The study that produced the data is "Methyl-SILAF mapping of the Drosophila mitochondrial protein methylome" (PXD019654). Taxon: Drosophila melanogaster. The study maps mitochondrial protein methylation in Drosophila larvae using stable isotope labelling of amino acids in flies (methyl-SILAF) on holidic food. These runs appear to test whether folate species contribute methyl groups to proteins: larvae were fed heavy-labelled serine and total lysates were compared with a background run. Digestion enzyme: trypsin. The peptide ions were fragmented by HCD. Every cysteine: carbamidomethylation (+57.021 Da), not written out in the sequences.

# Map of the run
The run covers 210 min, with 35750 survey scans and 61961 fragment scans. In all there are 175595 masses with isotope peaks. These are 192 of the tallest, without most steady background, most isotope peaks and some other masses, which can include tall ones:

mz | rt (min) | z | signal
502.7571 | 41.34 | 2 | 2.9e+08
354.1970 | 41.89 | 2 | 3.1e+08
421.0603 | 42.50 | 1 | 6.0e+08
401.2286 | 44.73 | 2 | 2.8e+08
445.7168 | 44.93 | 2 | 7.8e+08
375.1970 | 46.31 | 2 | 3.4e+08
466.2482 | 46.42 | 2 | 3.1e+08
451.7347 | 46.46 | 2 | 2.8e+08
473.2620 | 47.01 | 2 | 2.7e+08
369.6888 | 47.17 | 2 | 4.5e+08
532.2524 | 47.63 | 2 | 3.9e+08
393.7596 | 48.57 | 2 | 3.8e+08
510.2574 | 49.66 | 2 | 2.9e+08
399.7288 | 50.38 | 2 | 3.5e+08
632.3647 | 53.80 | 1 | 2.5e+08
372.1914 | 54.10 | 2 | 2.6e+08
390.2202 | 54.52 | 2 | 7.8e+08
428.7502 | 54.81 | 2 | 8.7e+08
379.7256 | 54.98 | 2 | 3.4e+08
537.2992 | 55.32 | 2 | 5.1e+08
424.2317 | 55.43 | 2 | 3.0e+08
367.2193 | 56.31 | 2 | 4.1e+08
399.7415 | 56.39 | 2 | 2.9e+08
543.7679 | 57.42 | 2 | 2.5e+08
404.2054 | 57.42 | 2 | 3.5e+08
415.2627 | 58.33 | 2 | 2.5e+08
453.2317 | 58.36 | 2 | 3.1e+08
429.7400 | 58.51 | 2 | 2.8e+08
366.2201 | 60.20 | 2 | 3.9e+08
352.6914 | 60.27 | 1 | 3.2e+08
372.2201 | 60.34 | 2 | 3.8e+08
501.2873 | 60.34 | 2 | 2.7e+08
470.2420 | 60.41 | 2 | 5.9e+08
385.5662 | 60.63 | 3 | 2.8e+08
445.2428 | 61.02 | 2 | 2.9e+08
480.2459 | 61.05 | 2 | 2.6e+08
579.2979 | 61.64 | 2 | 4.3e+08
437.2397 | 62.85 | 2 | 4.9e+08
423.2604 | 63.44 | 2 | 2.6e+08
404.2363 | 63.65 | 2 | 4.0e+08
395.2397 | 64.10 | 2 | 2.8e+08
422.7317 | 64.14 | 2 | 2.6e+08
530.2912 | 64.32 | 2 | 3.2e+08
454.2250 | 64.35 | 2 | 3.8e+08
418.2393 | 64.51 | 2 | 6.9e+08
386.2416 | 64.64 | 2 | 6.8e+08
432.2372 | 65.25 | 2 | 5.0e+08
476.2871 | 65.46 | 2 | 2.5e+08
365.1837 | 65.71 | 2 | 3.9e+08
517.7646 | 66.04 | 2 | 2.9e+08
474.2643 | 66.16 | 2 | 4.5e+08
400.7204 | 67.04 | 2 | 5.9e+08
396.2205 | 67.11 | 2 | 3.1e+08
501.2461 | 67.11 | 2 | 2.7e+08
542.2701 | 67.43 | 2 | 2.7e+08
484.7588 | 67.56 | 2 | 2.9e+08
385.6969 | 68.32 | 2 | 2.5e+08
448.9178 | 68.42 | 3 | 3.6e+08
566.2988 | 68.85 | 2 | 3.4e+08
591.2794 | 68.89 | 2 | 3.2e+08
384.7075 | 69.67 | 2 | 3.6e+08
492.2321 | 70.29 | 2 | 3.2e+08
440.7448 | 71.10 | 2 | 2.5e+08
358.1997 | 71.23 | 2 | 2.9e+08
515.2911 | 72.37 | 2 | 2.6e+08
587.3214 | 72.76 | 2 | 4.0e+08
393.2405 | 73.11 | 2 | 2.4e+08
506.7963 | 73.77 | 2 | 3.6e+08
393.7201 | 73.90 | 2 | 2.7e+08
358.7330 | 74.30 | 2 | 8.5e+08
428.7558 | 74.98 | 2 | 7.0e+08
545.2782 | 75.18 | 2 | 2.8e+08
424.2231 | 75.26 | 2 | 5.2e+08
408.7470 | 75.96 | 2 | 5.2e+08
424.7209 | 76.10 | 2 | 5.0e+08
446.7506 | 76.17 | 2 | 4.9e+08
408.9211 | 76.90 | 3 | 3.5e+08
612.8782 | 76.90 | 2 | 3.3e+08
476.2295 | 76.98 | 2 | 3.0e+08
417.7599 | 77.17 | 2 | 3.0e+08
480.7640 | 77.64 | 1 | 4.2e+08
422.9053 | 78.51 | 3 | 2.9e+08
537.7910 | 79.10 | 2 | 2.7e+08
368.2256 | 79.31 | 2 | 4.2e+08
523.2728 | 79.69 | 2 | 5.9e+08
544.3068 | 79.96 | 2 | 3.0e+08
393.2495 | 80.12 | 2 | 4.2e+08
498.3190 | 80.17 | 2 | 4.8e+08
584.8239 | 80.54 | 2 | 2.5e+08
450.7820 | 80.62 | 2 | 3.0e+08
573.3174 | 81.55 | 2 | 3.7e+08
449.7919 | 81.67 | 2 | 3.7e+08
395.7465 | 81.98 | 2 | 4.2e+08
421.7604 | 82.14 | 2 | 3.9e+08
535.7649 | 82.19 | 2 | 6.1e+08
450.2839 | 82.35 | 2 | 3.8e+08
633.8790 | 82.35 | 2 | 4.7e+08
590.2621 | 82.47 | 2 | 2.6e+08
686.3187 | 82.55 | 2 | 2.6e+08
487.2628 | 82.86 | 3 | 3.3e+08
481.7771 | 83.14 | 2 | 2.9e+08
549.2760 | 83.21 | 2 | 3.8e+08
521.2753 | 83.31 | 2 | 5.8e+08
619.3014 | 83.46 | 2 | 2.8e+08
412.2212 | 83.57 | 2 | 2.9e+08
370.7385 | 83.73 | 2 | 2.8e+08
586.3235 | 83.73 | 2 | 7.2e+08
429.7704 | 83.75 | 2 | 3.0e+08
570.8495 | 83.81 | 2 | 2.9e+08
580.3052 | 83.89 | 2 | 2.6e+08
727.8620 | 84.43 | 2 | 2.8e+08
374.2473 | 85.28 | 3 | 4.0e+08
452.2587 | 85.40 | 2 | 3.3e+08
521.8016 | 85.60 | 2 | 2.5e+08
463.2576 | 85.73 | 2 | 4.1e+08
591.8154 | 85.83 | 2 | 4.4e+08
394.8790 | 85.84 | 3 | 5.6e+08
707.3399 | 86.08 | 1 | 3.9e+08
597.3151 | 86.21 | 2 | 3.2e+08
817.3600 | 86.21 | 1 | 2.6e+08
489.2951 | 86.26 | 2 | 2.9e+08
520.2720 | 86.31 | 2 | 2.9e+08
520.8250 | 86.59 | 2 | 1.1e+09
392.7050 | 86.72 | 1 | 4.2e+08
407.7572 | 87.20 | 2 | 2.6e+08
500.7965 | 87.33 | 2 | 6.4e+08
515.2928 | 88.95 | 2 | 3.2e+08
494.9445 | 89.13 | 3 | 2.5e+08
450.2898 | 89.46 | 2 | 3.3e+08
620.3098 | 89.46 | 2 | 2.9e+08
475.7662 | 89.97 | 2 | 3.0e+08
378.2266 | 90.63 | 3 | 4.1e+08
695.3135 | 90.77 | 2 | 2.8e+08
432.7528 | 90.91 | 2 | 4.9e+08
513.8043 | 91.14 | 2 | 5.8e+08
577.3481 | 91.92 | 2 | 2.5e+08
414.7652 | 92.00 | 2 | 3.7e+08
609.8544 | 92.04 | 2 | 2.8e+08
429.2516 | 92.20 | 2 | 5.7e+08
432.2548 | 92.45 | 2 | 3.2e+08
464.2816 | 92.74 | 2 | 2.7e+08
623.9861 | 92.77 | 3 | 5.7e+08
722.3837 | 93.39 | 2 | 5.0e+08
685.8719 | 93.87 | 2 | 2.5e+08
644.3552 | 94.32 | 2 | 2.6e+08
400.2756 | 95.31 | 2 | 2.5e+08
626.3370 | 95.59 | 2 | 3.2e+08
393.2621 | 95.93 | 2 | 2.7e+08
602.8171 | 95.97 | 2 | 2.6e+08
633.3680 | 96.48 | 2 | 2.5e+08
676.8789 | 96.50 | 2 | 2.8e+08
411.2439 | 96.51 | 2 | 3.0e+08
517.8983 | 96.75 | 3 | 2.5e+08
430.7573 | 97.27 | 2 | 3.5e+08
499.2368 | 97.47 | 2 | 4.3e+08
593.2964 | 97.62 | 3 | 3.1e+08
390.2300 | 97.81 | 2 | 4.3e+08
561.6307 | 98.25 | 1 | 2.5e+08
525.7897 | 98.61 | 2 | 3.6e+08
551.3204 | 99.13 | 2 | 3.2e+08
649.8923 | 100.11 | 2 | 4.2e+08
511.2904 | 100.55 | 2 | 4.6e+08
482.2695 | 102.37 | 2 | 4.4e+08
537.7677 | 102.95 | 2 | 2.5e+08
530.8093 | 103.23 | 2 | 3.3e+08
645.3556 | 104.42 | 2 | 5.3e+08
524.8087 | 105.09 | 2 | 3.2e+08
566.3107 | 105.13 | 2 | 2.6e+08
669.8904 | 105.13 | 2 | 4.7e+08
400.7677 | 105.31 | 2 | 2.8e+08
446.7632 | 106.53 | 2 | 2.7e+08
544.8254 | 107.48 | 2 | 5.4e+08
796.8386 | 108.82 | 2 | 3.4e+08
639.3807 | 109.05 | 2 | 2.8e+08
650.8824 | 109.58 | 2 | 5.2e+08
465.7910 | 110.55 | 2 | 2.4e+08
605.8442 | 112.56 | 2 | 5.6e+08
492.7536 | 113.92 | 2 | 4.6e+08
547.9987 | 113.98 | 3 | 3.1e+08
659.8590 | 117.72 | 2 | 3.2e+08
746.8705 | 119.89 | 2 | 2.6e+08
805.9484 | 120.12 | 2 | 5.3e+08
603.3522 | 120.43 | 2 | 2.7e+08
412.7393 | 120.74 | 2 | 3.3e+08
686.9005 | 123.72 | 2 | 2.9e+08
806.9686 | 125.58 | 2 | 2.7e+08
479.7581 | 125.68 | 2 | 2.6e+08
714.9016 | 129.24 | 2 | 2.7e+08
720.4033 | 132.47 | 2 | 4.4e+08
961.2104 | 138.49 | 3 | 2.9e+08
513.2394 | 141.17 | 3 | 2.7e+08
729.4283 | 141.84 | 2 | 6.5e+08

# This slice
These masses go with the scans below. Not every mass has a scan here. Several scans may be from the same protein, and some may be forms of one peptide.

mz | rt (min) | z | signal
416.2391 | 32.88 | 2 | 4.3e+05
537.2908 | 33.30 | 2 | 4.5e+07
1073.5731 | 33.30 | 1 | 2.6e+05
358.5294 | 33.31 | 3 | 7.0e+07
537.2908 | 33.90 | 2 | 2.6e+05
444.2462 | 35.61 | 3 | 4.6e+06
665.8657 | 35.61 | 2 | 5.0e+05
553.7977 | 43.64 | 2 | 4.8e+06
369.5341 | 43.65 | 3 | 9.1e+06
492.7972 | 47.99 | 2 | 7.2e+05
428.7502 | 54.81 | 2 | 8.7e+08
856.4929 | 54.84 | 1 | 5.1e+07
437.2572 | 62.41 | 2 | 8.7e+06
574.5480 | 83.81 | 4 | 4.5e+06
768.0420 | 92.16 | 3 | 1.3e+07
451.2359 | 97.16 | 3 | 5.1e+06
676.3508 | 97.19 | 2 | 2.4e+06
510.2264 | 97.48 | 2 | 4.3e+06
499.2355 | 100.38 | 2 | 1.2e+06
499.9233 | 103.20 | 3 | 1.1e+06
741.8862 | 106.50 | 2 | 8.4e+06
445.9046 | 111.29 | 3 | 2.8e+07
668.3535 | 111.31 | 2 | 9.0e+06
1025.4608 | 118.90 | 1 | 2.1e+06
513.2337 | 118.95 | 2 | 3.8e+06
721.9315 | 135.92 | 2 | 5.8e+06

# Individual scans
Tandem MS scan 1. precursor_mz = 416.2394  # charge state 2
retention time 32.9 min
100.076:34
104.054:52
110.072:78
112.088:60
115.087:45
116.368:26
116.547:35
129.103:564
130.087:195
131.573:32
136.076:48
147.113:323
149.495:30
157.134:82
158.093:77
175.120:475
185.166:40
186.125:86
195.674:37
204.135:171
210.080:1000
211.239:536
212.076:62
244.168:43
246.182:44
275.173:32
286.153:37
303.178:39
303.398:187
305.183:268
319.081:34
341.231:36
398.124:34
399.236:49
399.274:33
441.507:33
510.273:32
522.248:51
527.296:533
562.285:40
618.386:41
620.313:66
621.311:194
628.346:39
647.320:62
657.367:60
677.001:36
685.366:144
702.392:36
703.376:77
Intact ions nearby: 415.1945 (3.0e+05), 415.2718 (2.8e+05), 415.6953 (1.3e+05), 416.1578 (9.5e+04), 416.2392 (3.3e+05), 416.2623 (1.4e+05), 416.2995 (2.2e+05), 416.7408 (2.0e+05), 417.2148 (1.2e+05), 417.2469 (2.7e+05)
Call: RLAADTGK
Assignment confidence: 99%
From: ADP,ATP carrier protein (sesB, Q26365)
Peak annotations:
112.088 → immonium R-NH3
129.103 → y1-H2O
130.087 → y1-NH3
147.113 → y1
186.125 → y2-H2O
204.135 → y2
305.183 → y3
341.231 → b3
510.273 → b5-NH3
527.296 → b5
562.285 → y6
628.346 → b6
657.367 → a7
685.366 → b7

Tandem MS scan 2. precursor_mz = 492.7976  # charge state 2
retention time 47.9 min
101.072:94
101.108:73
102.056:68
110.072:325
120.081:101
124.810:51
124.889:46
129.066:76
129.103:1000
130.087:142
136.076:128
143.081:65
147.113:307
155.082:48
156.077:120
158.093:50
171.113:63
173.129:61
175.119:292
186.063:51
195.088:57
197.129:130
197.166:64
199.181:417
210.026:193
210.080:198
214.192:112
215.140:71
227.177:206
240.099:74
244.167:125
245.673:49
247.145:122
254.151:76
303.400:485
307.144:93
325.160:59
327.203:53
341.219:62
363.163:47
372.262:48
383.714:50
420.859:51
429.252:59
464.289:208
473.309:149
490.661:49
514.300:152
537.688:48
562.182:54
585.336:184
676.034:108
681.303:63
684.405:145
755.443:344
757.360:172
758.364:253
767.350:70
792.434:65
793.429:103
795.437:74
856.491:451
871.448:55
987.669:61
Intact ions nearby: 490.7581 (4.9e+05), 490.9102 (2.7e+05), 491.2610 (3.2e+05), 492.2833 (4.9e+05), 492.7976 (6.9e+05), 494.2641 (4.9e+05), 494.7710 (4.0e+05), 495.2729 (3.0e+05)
Call: KTAVAPIER
Assignment confidence: 99%
From: ADP,ATP carrier protein (sesB, Q26365)
Peak annotations:
101.108 → a1
102.056 → immonium E
158.093 → y1-NH3
175.119 → y1
341.219 → b7 2+
514.300 → y4
585.336 → y5
684.405 → y6
755.443 → y7
856.491 → y8

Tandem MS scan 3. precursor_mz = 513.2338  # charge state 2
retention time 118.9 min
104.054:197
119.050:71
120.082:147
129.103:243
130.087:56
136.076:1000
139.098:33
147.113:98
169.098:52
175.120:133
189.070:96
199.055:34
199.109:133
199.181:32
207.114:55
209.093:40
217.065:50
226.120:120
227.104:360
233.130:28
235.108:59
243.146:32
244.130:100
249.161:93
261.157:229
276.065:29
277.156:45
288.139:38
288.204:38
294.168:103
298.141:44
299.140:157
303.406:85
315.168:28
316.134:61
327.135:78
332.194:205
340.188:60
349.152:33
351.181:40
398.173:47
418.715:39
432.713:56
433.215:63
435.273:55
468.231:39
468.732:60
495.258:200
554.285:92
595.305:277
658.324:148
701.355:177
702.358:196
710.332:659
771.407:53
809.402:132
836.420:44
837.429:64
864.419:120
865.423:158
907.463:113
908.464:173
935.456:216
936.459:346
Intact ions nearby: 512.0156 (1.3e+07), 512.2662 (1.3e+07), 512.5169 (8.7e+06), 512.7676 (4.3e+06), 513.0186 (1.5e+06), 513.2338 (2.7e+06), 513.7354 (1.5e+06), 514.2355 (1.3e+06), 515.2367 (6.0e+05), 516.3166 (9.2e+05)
Call: (+27.99)-GMVDCFIR
Assignment confidence: 85%
From: ADP,ATP carrier protein (sesB, Q26365)
Peak annotations:
104.054 → immonium M
120.082 → immonium F
175.120 → y1
189.070 → a2
199.055 → b2-H2O
217.065 → b2
288.139 → a3
288.204 → y2
316.134 → b3
435.273 → y3
595.305 → y4
710.332 → y5
809.402 → y6

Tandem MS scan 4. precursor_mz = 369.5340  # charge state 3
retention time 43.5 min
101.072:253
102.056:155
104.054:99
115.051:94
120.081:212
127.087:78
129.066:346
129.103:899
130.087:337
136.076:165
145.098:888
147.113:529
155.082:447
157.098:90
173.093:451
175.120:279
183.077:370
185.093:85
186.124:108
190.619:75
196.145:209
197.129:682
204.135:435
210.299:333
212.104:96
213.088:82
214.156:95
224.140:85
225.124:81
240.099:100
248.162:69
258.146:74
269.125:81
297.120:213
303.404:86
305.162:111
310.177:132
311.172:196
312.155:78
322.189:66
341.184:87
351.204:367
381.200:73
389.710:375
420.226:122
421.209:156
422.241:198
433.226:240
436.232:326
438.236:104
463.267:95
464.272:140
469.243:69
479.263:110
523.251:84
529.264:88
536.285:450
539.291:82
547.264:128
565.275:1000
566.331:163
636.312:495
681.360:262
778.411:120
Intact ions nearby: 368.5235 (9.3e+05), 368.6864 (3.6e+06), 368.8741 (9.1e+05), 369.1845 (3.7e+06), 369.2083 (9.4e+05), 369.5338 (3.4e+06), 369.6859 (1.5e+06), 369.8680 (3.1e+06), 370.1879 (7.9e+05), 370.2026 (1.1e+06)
Call: QISPDKQYK
Assignment confidence: 99%
From: ADP,ATP carrier protein (sesB, Q26365)
Peak annotations:
101.072 → a1
129.103 → y1-H2O
130.087 → y1-NH3
136.076 → immonium Y
147.113 → y1
214.156 → a2
224.140 → b2-H2O
225.124 → b2-NH3
310.177 → y2
311.172 → b3-H2O
312.155 → b3-NH3
341.184 → y5 2+
381.200 → y6-NH3 2+
389.710 → y6 2+
420.226 → y3-H2O
421.209 → y3-NH3
433.226 → y7 2+
438.236 → y3
469.243 → int(PDKQ)
523.251 → b5-H2O
566.331 → y4
681.360 → y5
778.411 → y6
Likely co-fragmented peptide: EAGGAFGK (2+, m/z 368.69): y2 204.135, y3 351.204, y4 422.241, y5 479.263, y6 536.285

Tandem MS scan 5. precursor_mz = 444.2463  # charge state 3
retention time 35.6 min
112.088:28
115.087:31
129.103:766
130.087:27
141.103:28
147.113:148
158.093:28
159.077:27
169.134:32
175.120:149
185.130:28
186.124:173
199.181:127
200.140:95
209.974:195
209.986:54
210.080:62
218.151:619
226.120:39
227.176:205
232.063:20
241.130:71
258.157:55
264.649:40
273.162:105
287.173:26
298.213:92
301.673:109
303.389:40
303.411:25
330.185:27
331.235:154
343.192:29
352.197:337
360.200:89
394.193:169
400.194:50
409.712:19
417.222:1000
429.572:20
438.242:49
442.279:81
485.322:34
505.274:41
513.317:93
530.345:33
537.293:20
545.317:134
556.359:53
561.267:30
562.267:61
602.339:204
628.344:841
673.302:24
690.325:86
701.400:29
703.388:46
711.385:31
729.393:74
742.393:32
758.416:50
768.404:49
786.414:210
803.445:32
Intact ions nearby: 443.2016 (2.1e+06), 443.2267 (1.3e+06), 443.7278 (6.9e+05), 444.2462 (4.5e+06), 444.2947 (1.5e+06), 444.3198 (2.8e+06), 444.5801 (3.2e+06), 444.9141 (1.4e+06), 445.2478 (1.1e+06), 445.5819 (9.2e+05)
Call: TRLAADTGKGGQR
Assignment confidence: 99%
From: ADP,ATP carrier protein (sesB, Q26365)
Peak annotations:
112.088 → immonium R-NH3
158.093 → y1-NH3
159.077 → int(TG)
175.120 → y1
185.130 → int(LA)
186.124 → b3 2+
241.130 → b2-NH3
258.157 → b2
264.649 → y5-NH3 2+
273.162 → y5 2+
287.173 → int(TGK)
301.673 → y6 2+
343.192 → y7-H2O 2+
352.197 → y7 2+
360.200 → y3
400.194 → y4-NH3
409.712 → y8 2+
417.222 → y4
438.242 → precursor-H2O 3+
442.279 → b4
485.322 → a5
513.317 → b5
537.293 → y11 2+
545.317 → y5
602.339 → y6
628.344 → b6
701.400 → a7
703.388 → y7
711.385 → b7-H2O
729.393 → b7
758.416 → a8
768.404 → b8-H2O
786.414 → b8

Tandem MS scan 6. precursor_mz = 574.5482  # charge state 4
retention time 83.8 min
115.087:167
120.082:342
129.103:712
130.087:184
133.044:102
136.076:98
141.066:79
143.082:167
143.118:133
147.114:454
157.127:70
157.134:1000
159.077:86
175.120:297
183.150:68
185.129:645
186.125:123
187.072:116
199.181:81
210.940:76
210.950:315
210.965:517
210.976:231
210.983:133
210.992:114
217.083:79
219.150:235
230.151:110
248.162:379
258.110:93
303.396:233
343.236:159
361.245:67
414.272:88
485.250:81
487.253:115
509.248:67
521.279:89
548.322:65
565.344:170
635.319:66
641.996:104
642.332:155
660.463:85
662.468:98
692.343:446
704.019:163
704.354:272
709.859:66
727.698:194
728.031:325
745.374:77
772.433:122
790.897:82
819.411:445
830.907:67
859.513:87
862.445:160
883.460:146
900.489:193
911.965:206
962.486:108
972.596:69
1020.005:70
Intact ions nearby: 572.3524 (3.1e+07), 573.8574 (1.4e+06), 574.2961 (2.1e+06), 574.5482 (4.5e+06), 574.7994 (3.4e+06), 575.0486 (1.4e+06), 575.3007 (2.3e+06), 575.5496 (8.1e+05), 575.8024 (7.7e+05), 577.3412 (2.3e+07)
Call: LAADTGKGGQREFTGLGNCLTK isolated at M+1
Assignment confidence: 99%
From: ADP,ATP carrier protein (sesB, Q26365)
Peak annotations:
115.087 → int(AA-CO)
120.082 → immonium F
129.103 → y1-H2O
130.087 → y1-NH3
133.044 → immonium C(cam)
141.066 → int(TG-H2O)
143.082 → int(AA)
147.114 → y1
157.134 → a2
159.077 → int(TG)
185.129 → b2
186.125 → int(GK)
187.072 → int(AD)
217.083 → int(DT)
230.151 → y2-H2O
248.162 → y2
258.110 → int(AAD)
343.236 → y3-H2O
361.245 → y3
521.279 → y4
635.319 → y5
641.996 → y18 3+
642.332 → y18 3+ iso1
692.343 → y6
704.019 → y20 3+
704.354 → y20 3+ iso1
727.698 → y21 3+
728.031 → y21 3+ iso1
745.374 → b15 2+
790.897 → y14 2+
819.411 → y15 2+
862.445 → y8
883.460 → y16 2+
911.965 → y17 2+
962.486 → y18 2+
1020.005 → y19 2+

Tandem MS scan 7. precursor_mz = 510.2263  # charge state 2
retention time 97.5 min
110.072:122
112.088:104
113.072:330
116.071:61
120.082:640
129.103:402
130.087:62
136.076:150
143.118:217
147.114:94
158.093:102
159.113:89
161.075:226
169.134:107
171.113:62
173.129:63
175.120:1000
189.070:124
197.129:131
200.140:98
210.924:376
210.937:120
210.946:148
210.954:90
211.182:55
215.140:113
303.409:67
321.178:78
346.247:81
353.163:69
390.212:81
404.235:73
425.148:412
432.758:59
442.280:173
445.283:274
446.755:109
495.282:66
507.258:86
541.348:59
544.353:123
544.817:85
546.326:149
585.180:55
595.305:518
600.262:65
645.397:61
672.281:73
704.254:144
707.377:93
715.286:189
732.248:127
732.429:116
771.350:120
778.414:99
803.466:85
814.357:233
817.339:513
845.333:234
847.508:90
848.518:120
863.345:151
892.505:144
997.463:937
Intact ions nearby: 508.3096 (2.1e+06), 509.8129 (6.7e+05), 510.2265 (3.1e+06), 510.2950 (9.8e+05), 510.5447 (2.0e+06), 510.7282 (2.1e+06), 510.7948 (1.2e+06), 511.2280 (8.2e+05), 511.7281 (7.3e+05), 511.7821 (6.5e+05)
Call: GMVDCFIR with a sodium ion in place of a proton (+21.982 Da) (unlocalised)
Assignment confidence: 90%
From: ADP,ATP carrier protein (sesB, Q26365)
Peak annotations:
112.088 → immonium R-NH3
120.082 → immonium F
158.093 → y1-NH3
161.075 → a2
175.120 → y1
189.070 → b2
425.148 → b4
585.180 → b5
595.305 → y4
704.254 → a6
715.286 → y5-NH3
732.248 → b6
814.357 → y6-NH3
817.339 → a7
845.333 → b7

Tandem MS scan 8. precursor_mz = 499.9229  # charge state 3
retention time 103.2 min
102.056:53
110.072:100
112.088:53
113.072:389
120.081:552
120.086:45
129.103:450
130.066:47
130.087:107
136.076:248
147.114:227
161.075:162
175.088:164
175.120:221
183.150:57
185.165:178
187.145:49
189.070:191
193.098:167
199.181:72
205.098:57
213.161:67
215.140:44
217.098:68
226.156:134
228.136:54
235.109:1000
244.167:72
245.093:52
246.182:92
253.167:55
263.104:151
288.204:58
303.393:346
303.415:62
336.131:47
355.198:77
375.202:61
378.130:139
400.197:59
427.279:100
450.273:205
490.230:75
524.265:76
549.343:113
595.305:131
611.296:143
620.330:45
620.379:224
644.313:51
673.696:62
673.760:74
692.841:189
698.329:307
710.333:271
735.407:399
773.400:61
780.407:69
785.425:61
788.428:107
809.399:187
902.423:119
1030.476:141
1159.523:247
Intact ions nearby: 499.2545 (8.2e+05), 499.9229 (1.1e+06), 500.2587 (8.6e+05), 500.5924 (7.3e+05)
Call: IPKEQGFSSFW(+15.99)R
Assignment confidence: 75%
From: ADP,ATP carrier protein (sesB, Q26365), if the peptide is right
Peak annotations:
102.056 → immonium E
112.088 → immonium R-NH3
120.081 → immonium F
175.120 → y1
183.150 → a2
355.198 → int(PKE)
450.273 → b4-H2O
524.265 → y3
611.296 → y4
644.313 → y10 2+
692.841 → y11 2+
698.329 → y5
902.423 → y7
1030.476 → y8
1159.523 → y9

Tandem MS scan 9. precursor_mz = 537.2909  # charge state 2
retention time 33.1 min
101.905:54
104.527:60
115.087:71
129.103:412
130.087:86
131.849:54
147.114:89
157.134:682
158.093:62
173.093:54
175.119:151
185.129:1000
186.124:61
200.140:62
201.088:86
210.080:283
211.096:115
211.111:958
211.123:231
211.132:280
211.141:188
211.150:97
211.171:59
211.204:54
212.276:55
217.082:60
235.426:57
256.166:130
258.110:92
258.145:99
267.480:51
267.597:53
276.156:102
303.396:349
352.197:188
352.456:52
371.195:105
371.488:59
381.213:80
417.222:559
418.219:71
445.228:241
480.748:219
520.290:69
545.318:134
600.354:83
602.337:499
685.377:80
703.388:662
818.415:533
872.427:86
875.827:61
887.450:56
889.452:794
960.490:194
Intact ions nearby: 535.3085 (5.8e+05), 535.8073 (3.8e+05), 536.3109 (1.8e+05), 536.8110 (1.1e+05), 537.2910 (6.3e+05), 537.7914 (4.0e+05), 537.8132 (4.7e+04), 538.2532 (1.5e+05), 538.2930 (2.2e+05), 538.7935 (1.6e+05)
Against scan 5, the neutral mass is about 257.15 Da lighter. Recurring here: scan 5's y1, y4, y5, y6, y7 and y7 2+. Shifted by that mass: that scan's b4 to 185.129 (b2 here), b5 to 256.166 (b3 here), b6 to 371.195 (b4 here).
Call: LAADTGKGGQR
Assignment confidence: 99%
From: ADP,ATP carrier protein (sesB, Q26365)
Peak annotations:
157.134 → a2
158.093 → y1-NH3
175.119 → y1
185.129 → b2
186.124 → int(GK)
217.082 → int(DT)
256.166 → b3
258.110 → int(AAD)
352.197 → y7 2+
371.195 → b4
417.222 → y4
445.228 → y9 2+
480.748 → y10 2+
545.318 → y5
602.337 → y6
685.377 → y7-H2O
703.388 → y7
818.415 → y8
872.427 → y9-NH3
889.452 → y9
960.490 → y10

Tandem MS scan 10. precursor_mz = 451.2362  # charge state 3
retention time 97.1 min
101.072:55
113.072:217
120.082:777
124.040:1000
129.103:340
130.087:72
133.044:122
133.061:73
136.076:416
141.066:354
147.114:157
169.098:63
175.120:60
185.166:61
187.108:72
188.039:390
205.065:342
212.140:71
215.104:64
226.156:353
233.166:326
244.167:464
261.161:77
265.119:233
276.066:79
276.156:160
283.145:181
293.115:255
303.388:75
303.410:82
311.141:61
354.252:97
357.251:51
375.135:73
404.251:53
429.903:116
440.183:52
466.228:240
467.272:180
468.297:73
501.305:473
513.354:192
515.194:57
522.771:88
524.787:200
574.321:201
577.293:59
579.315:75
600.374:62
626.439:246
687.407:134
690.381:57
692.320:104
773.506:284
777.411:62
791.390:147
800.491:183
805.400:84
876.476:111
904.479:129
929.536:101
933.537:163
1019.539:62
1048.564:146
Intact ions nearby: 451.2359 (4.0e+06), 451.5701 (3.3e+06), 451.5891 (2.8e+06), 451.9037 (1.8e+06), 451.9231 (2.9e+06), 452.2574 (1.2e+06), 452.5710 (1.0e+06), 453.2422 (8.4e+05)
Call: GM(+15.99)VDCFIRIPK
Assignment confidence: 99%
From: ADP,ATP carrier protein (sesB, Q26365)
Peak annotations:
120.082 → immonium F
129.103 → y1-H2O
130.087 → y1-NH3
133.044 → immonium C(cam)
141.066 → b2-CH4SO
147.114 → y1
205.065 → b2
226.156 → y2-H2O
244.167 → y2
357.251 → y3
375.135 → int(VDC)
429.903 → precursor-CH4SO 3+
467.272 → y7 2+
513.354 → y4
515.194 → b5-CH4SO
524.787 → y8 2+
574.321 → y9 2+
577.293 → int(CFIR)
626.439 → y5
773.506 → y6
933.537 → y7
1048.564 → y8
Likely co-fragmented peptide: LFYELSVPKKE (3+, m/z 451.59): b2 261.161, y2 276.156, y3 404.251, y4 501.305, y5 600.374, y6 687.407, y7 800.491, y8 929.536

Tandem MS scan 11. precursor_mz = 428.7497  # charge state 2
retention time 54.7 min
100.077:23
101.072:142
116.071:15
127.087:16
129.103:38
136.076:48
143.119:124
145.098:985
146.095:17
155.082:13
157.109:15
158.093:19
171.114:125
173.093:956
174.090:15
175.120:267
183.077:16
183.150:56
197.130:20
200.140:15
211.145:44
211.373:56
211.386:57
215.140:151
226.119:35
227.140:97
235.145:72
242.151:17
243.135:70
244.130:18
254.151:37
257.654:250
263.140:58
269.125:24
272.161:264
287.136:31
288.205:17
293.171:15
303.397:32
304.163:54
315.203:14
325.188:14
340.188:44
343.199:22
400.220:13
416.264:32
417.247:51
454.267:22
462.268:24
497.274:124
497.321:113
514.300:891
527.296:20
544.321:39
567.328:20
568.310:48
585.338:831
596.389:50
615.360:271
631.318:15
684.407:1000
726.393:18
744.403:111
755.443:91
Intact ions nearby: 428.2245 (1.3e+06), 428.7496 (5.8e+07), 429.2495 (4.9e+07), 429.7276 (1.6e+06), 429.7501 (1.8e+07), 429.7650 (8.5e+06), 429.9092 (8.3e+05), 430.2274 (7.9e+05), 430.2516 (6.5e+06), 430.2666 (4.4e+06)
Against scan 2, this peptide measures about 128.10 Da lighter. The peaks in common include scan 2's y1, y4, y5, y6 and y7.
Call: TAVAPIER
Assignment confidence: 99%
From: ADP,ATP carrier protein (sesB, Q26365)
Peak annotations:
143.119 → int(AV-CO)
145.098 → a2
155.082 → b2-H2O
157.109 → y1-H2O
158.093 → y1-NH3
171.114 → int(AV)
173.093 → b2
175.120 → y1
183.150 → int(PI-CO)
211.145 → int(PI)
215.140 → int(IE-CO)
242.151 → int(AVA)
243.135 → int(IE)
254.151 → b3-H2O
257.654 → y4 2+
272.161 → b3
287.136 → y2-NH3
293.171 → y5 2+
304.163 → y2
315.203 → a4
325.188 → b4-H2O
340.188 → int(PIE)
343.199 → b4
400.220 → y3-NH3
417.247 → y3
497.274 → y4-NH3
514.300 → y4
567.328 → y5-H2O
568.310 → y5-NH3
585.338 → y5
684.407 → y6
755.443 → y7

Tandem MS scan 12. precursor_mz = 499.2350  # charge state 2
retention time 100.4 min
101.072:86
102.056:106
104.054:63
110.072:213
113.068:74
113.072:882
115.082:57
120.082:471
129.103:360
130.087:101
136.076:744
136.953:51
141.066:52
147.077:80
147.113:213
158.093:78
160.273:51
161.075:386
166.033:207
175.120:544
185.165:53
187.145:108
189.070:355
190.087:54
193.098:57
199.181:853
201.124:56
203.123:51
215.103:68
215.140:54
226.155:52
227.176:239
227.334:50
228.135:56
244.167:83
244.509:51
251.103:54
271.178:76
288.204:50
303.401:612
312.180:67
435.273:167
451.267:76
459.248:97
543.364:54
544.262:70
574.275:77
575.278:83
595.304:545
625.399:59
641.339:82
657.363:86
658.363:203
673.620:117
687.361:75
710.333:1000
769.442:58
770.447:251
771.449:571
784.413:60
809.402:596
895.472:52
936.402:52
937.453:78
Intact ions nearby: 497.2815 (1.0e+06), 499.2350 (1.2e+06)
Compared with scan 7, this peptide measures about 21.98 Da lighter. Shared peaks include that scan's b2, y1 and y4.
Call: GMVDCFIR
Assignment confidence: 99%
From: ADP,ATP carrier protein (sesB, Q26365)
Peak annotations:
104.054 → immonium M
120.082 → immonium F
158.093 → y1-NH3
161.075 → a2
175.120 → y1
189.070 → b2
271.178 → y2-NH3
288.204 → y2
435.273 → y3
595.304 → y4
710.333 → y5
809.402 → y6

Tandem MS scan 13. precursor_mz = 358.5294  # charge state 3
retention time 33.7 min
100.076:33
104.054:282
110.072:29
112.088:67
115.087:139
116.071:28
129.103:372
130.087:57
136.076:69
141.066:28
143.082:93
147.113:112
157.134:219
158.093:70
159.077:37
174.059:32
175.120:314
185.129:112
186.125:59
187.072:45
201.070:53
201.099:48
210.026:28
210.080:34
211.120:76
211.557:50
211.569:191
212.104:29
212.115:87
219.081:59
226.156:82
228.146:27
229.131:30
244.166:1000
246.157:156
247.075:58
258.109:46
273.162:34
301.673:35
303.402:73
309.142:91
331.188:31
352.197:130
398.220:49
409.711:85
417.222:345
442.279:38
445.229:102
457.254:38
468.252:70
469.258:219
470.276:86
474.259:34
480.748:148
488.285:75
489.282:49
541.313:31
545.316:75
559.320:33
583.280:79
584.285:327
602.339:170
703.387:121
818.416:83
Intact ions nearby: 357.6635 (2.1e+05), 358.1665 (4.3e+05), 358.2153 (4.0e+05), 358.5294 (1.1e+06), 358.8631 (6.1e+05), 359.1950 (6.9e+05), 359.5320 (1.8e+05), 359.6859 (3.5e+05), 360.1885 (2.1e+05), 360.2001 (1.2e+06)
Same neutral mass as scan 9, in a different charge state. Shared peaks include scan 9's y4, y5, y6, y7, y7 2+, y8, y9 2+ and y10 2+.
Call: LAADTGKGGQR
Assignment confidence: 99%
From: ADP,ATP carrier protein (sesB, Q26365)
Peak annotations:
112.088 → immonium R-NH3
157.134 → a2
158.093 → y1-NH3
175.120 → y1
185.129 → b2
258.109 → int(AAD)
273.162 → y5 2+
301.673 → y6 2+
352.197 → y7 2+
409.711 → y8 2+
417.222 → y4
445.229 → y9 2+
480.748 → y10 2+
545.316 → y5
602.339 → y6
703.387 → y7
818.416 → y8

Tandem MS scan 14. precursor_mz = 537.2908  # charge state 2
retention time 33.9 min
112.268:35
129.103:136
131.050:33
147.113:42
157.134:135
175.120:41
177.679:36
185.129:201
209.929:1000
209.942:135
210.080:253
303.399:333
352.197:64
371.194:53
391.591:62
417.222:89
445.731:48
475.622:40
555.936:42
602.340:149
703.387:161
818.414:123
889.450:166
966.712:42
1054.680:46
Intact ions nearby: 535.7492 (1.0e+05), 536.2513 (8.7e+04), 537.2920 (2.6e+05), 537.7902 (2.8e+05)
The same precursor as scan 9. Recurring here: that scan's b4, y1, y4, y6, y7, y7 2+, y8 and y9.
Call: LAADTGKGGQR
Assignment confidence: 99%
From: ADP,ATP carrier protein (sesB, Q26365)
Peak annotations:
157.134 → a2
175.120 → y1
185.129 → b2
352.197 → y7 2+
371.194 → b4
417.222 → y4
602.340 → y6
703.387 → y7
818.414 → y8
889.450 → y9

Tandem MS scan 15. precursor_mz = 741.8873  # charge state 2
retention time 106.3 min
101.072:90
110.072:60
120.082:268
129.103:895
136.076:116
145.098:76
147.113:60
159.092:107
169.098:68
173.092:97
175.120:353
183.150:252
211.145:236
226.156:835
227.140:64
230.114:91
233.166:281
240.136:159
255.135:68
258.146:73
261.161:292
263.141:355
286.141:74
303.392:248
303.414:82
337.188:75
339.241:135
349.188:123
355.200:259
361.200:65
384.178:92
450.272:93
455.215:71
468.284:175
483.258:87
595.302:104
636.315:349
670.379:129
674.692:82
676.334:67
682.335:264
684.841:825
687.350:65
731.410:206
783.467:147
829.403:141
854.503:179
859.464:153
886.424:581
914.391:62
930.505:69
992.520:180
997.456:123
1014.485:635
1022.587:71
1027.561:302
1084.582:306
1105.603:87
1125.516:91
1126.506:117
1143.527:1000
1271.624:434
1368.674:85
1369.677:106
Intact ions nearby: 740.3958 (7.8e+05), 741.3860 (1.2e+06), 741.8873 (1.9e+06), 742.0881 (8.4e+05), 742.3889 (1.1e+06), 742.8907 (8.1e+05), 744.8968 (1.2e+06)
Call: IPKEQGFSSFWR isolated at M+1
Assignment confidence: 99%
From: ADP,ATP carrier protein (sesB, Q26365)
Peak annotations:
101.072 → immonium Q
120.082 → immonium F
159.092 → immonium W
175.120 → y1
183.150 → a2
211.145 → b2
226.156 → int(PK)
240.136 → int(KE-H2O)
258.146 → int(KE)
337.188 → int(PKE-H2O)
339.241 → b3
355.200 → int(PKE)
361.200 → y2
450.272 → b4-H2O
468.284 → b4
483.258 → int(PKEQ)
595.302 → y4
636.315 → y10 2+
676.334 → y11-NH3 2+
682.335 → y5
684.841 → y11 2+
687.350 → int(PKEQGF)
829.403 → y6
886.424 → y7
997.456 → y8-NH3
1014.485 → y8
1125.516 → y9-H2O
1126.506 → y9-NH3
1143.527 → y9
1271.624 → y10
1368.674 → y11
1369.677 → y11 iso1

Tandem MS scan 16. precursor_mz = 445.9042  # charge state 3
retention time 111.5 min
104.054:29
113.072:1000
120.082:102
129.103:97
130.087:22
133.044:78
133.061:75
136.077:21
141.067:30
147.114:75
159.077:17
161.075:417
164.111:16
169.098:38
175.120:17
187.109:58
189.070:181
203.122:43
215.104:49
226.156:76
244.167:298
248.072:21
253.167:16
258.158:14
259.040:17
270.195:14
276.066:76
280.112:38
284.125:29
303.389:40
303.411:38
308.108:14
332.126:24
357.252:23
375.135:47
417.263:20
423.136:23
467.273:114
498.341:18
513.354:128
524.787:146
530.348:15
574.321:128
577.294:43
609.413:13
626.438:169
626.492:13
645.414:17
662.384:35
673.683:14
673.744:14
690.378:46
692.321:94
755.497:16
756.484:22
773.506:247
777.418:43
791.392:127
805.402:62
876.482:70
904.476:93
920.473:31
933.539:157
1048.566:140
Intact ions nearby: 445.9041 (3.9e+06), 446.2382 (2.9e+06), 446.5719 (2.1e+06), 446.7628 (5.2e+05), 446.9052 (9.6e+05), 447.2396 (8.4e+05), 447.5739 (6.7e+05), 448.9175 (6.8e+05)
Compared with scan 10, this peptide measures about 16.00 Da lighter. The peaks in common include that scan's y4, y5, y6, y7, y7 2+, y8, y8 2+ and y9 2+. Shifted by that mass: scan 10's b2 to 189.070.
Call: GMVDCFIRIPK
Assignment confidence: 99%
From: ADP,ATP carrier protein (sesB, Q26365)
Peak annotations:
104.054 → immonium M
120.082 → immonium F
129.103 → y1-H2O
130.087 → y1-NH3
133.044 → immonium C(cam)
147.114 → y1
161.075 → a2
187.109 → int(VD-CO)
189.070 → b2
215.104 → int(VD)
226.156 → y2-H2O
244.167 → y2
248.072 → int(DC-CO)
270.195 → int(IR)
276.066 → int(DC)
280.112 → int(CF-CO)
308.108 → int(CF)
357.252 → y3
375.135 → int(VDC)
417.263 → int(FIR)
423.136 → int(DCF)
467.273 → y7 2+
513.354 → y4
524.787 → y8 2+
530.348 → int(FIRI)
574.321 → y9 2+
577.294 → int(CFIR)
609.413 → y5-NH3
626.438 → y5
756.484 → y6-NH3
773.506 → y6
933.539 → y7
1048.566 → y8

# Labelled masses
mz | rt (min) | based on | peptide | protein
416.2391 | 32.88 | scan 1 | RLAADTGK | sesB
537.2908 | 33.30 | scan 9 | LAADTGKGGQR | sesB
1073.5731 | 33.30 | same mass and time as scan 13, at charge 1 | LAADTGKGGQR | sesB
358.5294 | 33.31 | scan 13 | LAADTGKGGQR | sesB
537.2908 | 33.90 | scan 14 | LAADTGKGGQR | sesB
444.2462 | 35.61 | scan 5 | TRLAADTGKGGQR | sesB
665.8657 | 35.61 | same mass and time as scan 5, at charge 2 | TRLAADTGKGGQR | sesB
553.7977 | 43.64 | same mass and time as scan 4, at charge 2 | QISPDKQYK | sesB
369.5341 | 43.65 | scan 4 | QISPDKQYK | sesB
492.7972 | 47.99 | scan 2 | KTAVAPIER | sesB
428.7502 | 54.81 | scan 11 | TAVAPIER | sesB
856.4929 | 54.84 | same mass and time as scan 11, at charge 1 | TAVAPIER | sesB
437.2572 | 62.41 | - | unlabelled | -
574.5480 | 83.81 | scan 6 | LAADTGKGGQREFTGLGNCLTK isolated at M+1 | sesB
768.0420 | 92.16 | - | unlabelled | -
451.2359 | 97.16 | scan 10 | GM(+15.99)VDCFIRIPK | sesB
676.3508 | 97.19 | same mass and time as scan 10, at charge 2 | GM(+15.99)VDCFIRIPK | sesB
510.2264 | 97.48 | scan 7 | GMVDCFIR with a sodium ion in place of a proton (+21.982 Da) (unlocalised) | sesB
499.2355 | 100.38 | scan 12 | GMVDCFIR | sesB
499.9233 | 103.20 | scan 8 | IPKEQGFSSFW(+15.99)R (uncertain) | sesB, if the peptide is right
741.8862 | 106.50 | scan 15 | IPKEQGFSSFWR isolated at M+1 | sesB
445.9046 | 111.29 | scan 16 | GMVDCFIRIPK | sesB
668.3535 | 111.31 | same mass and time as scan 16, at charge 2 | GMVDCFIRIPK | sesB
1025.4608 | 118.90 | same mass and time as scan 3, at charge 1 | (+27.99)-GMVDCFIR | sesB
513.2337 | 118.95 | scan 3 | (+27.99)-GMVDCFIR | sesB
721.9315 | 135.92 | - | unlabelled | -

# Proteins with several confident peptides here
- Scans 1, 2, 3, 4, 5, 6, 7, 9, 10, 11, 12, 13, 14, 15 and 16: 10 peptides of ADP,ATP carrier protein (sesB, Q26365). These scans cover residues 38-46, 59-87 and 154-177 of its 312 residues. Scan 8 may belong here too.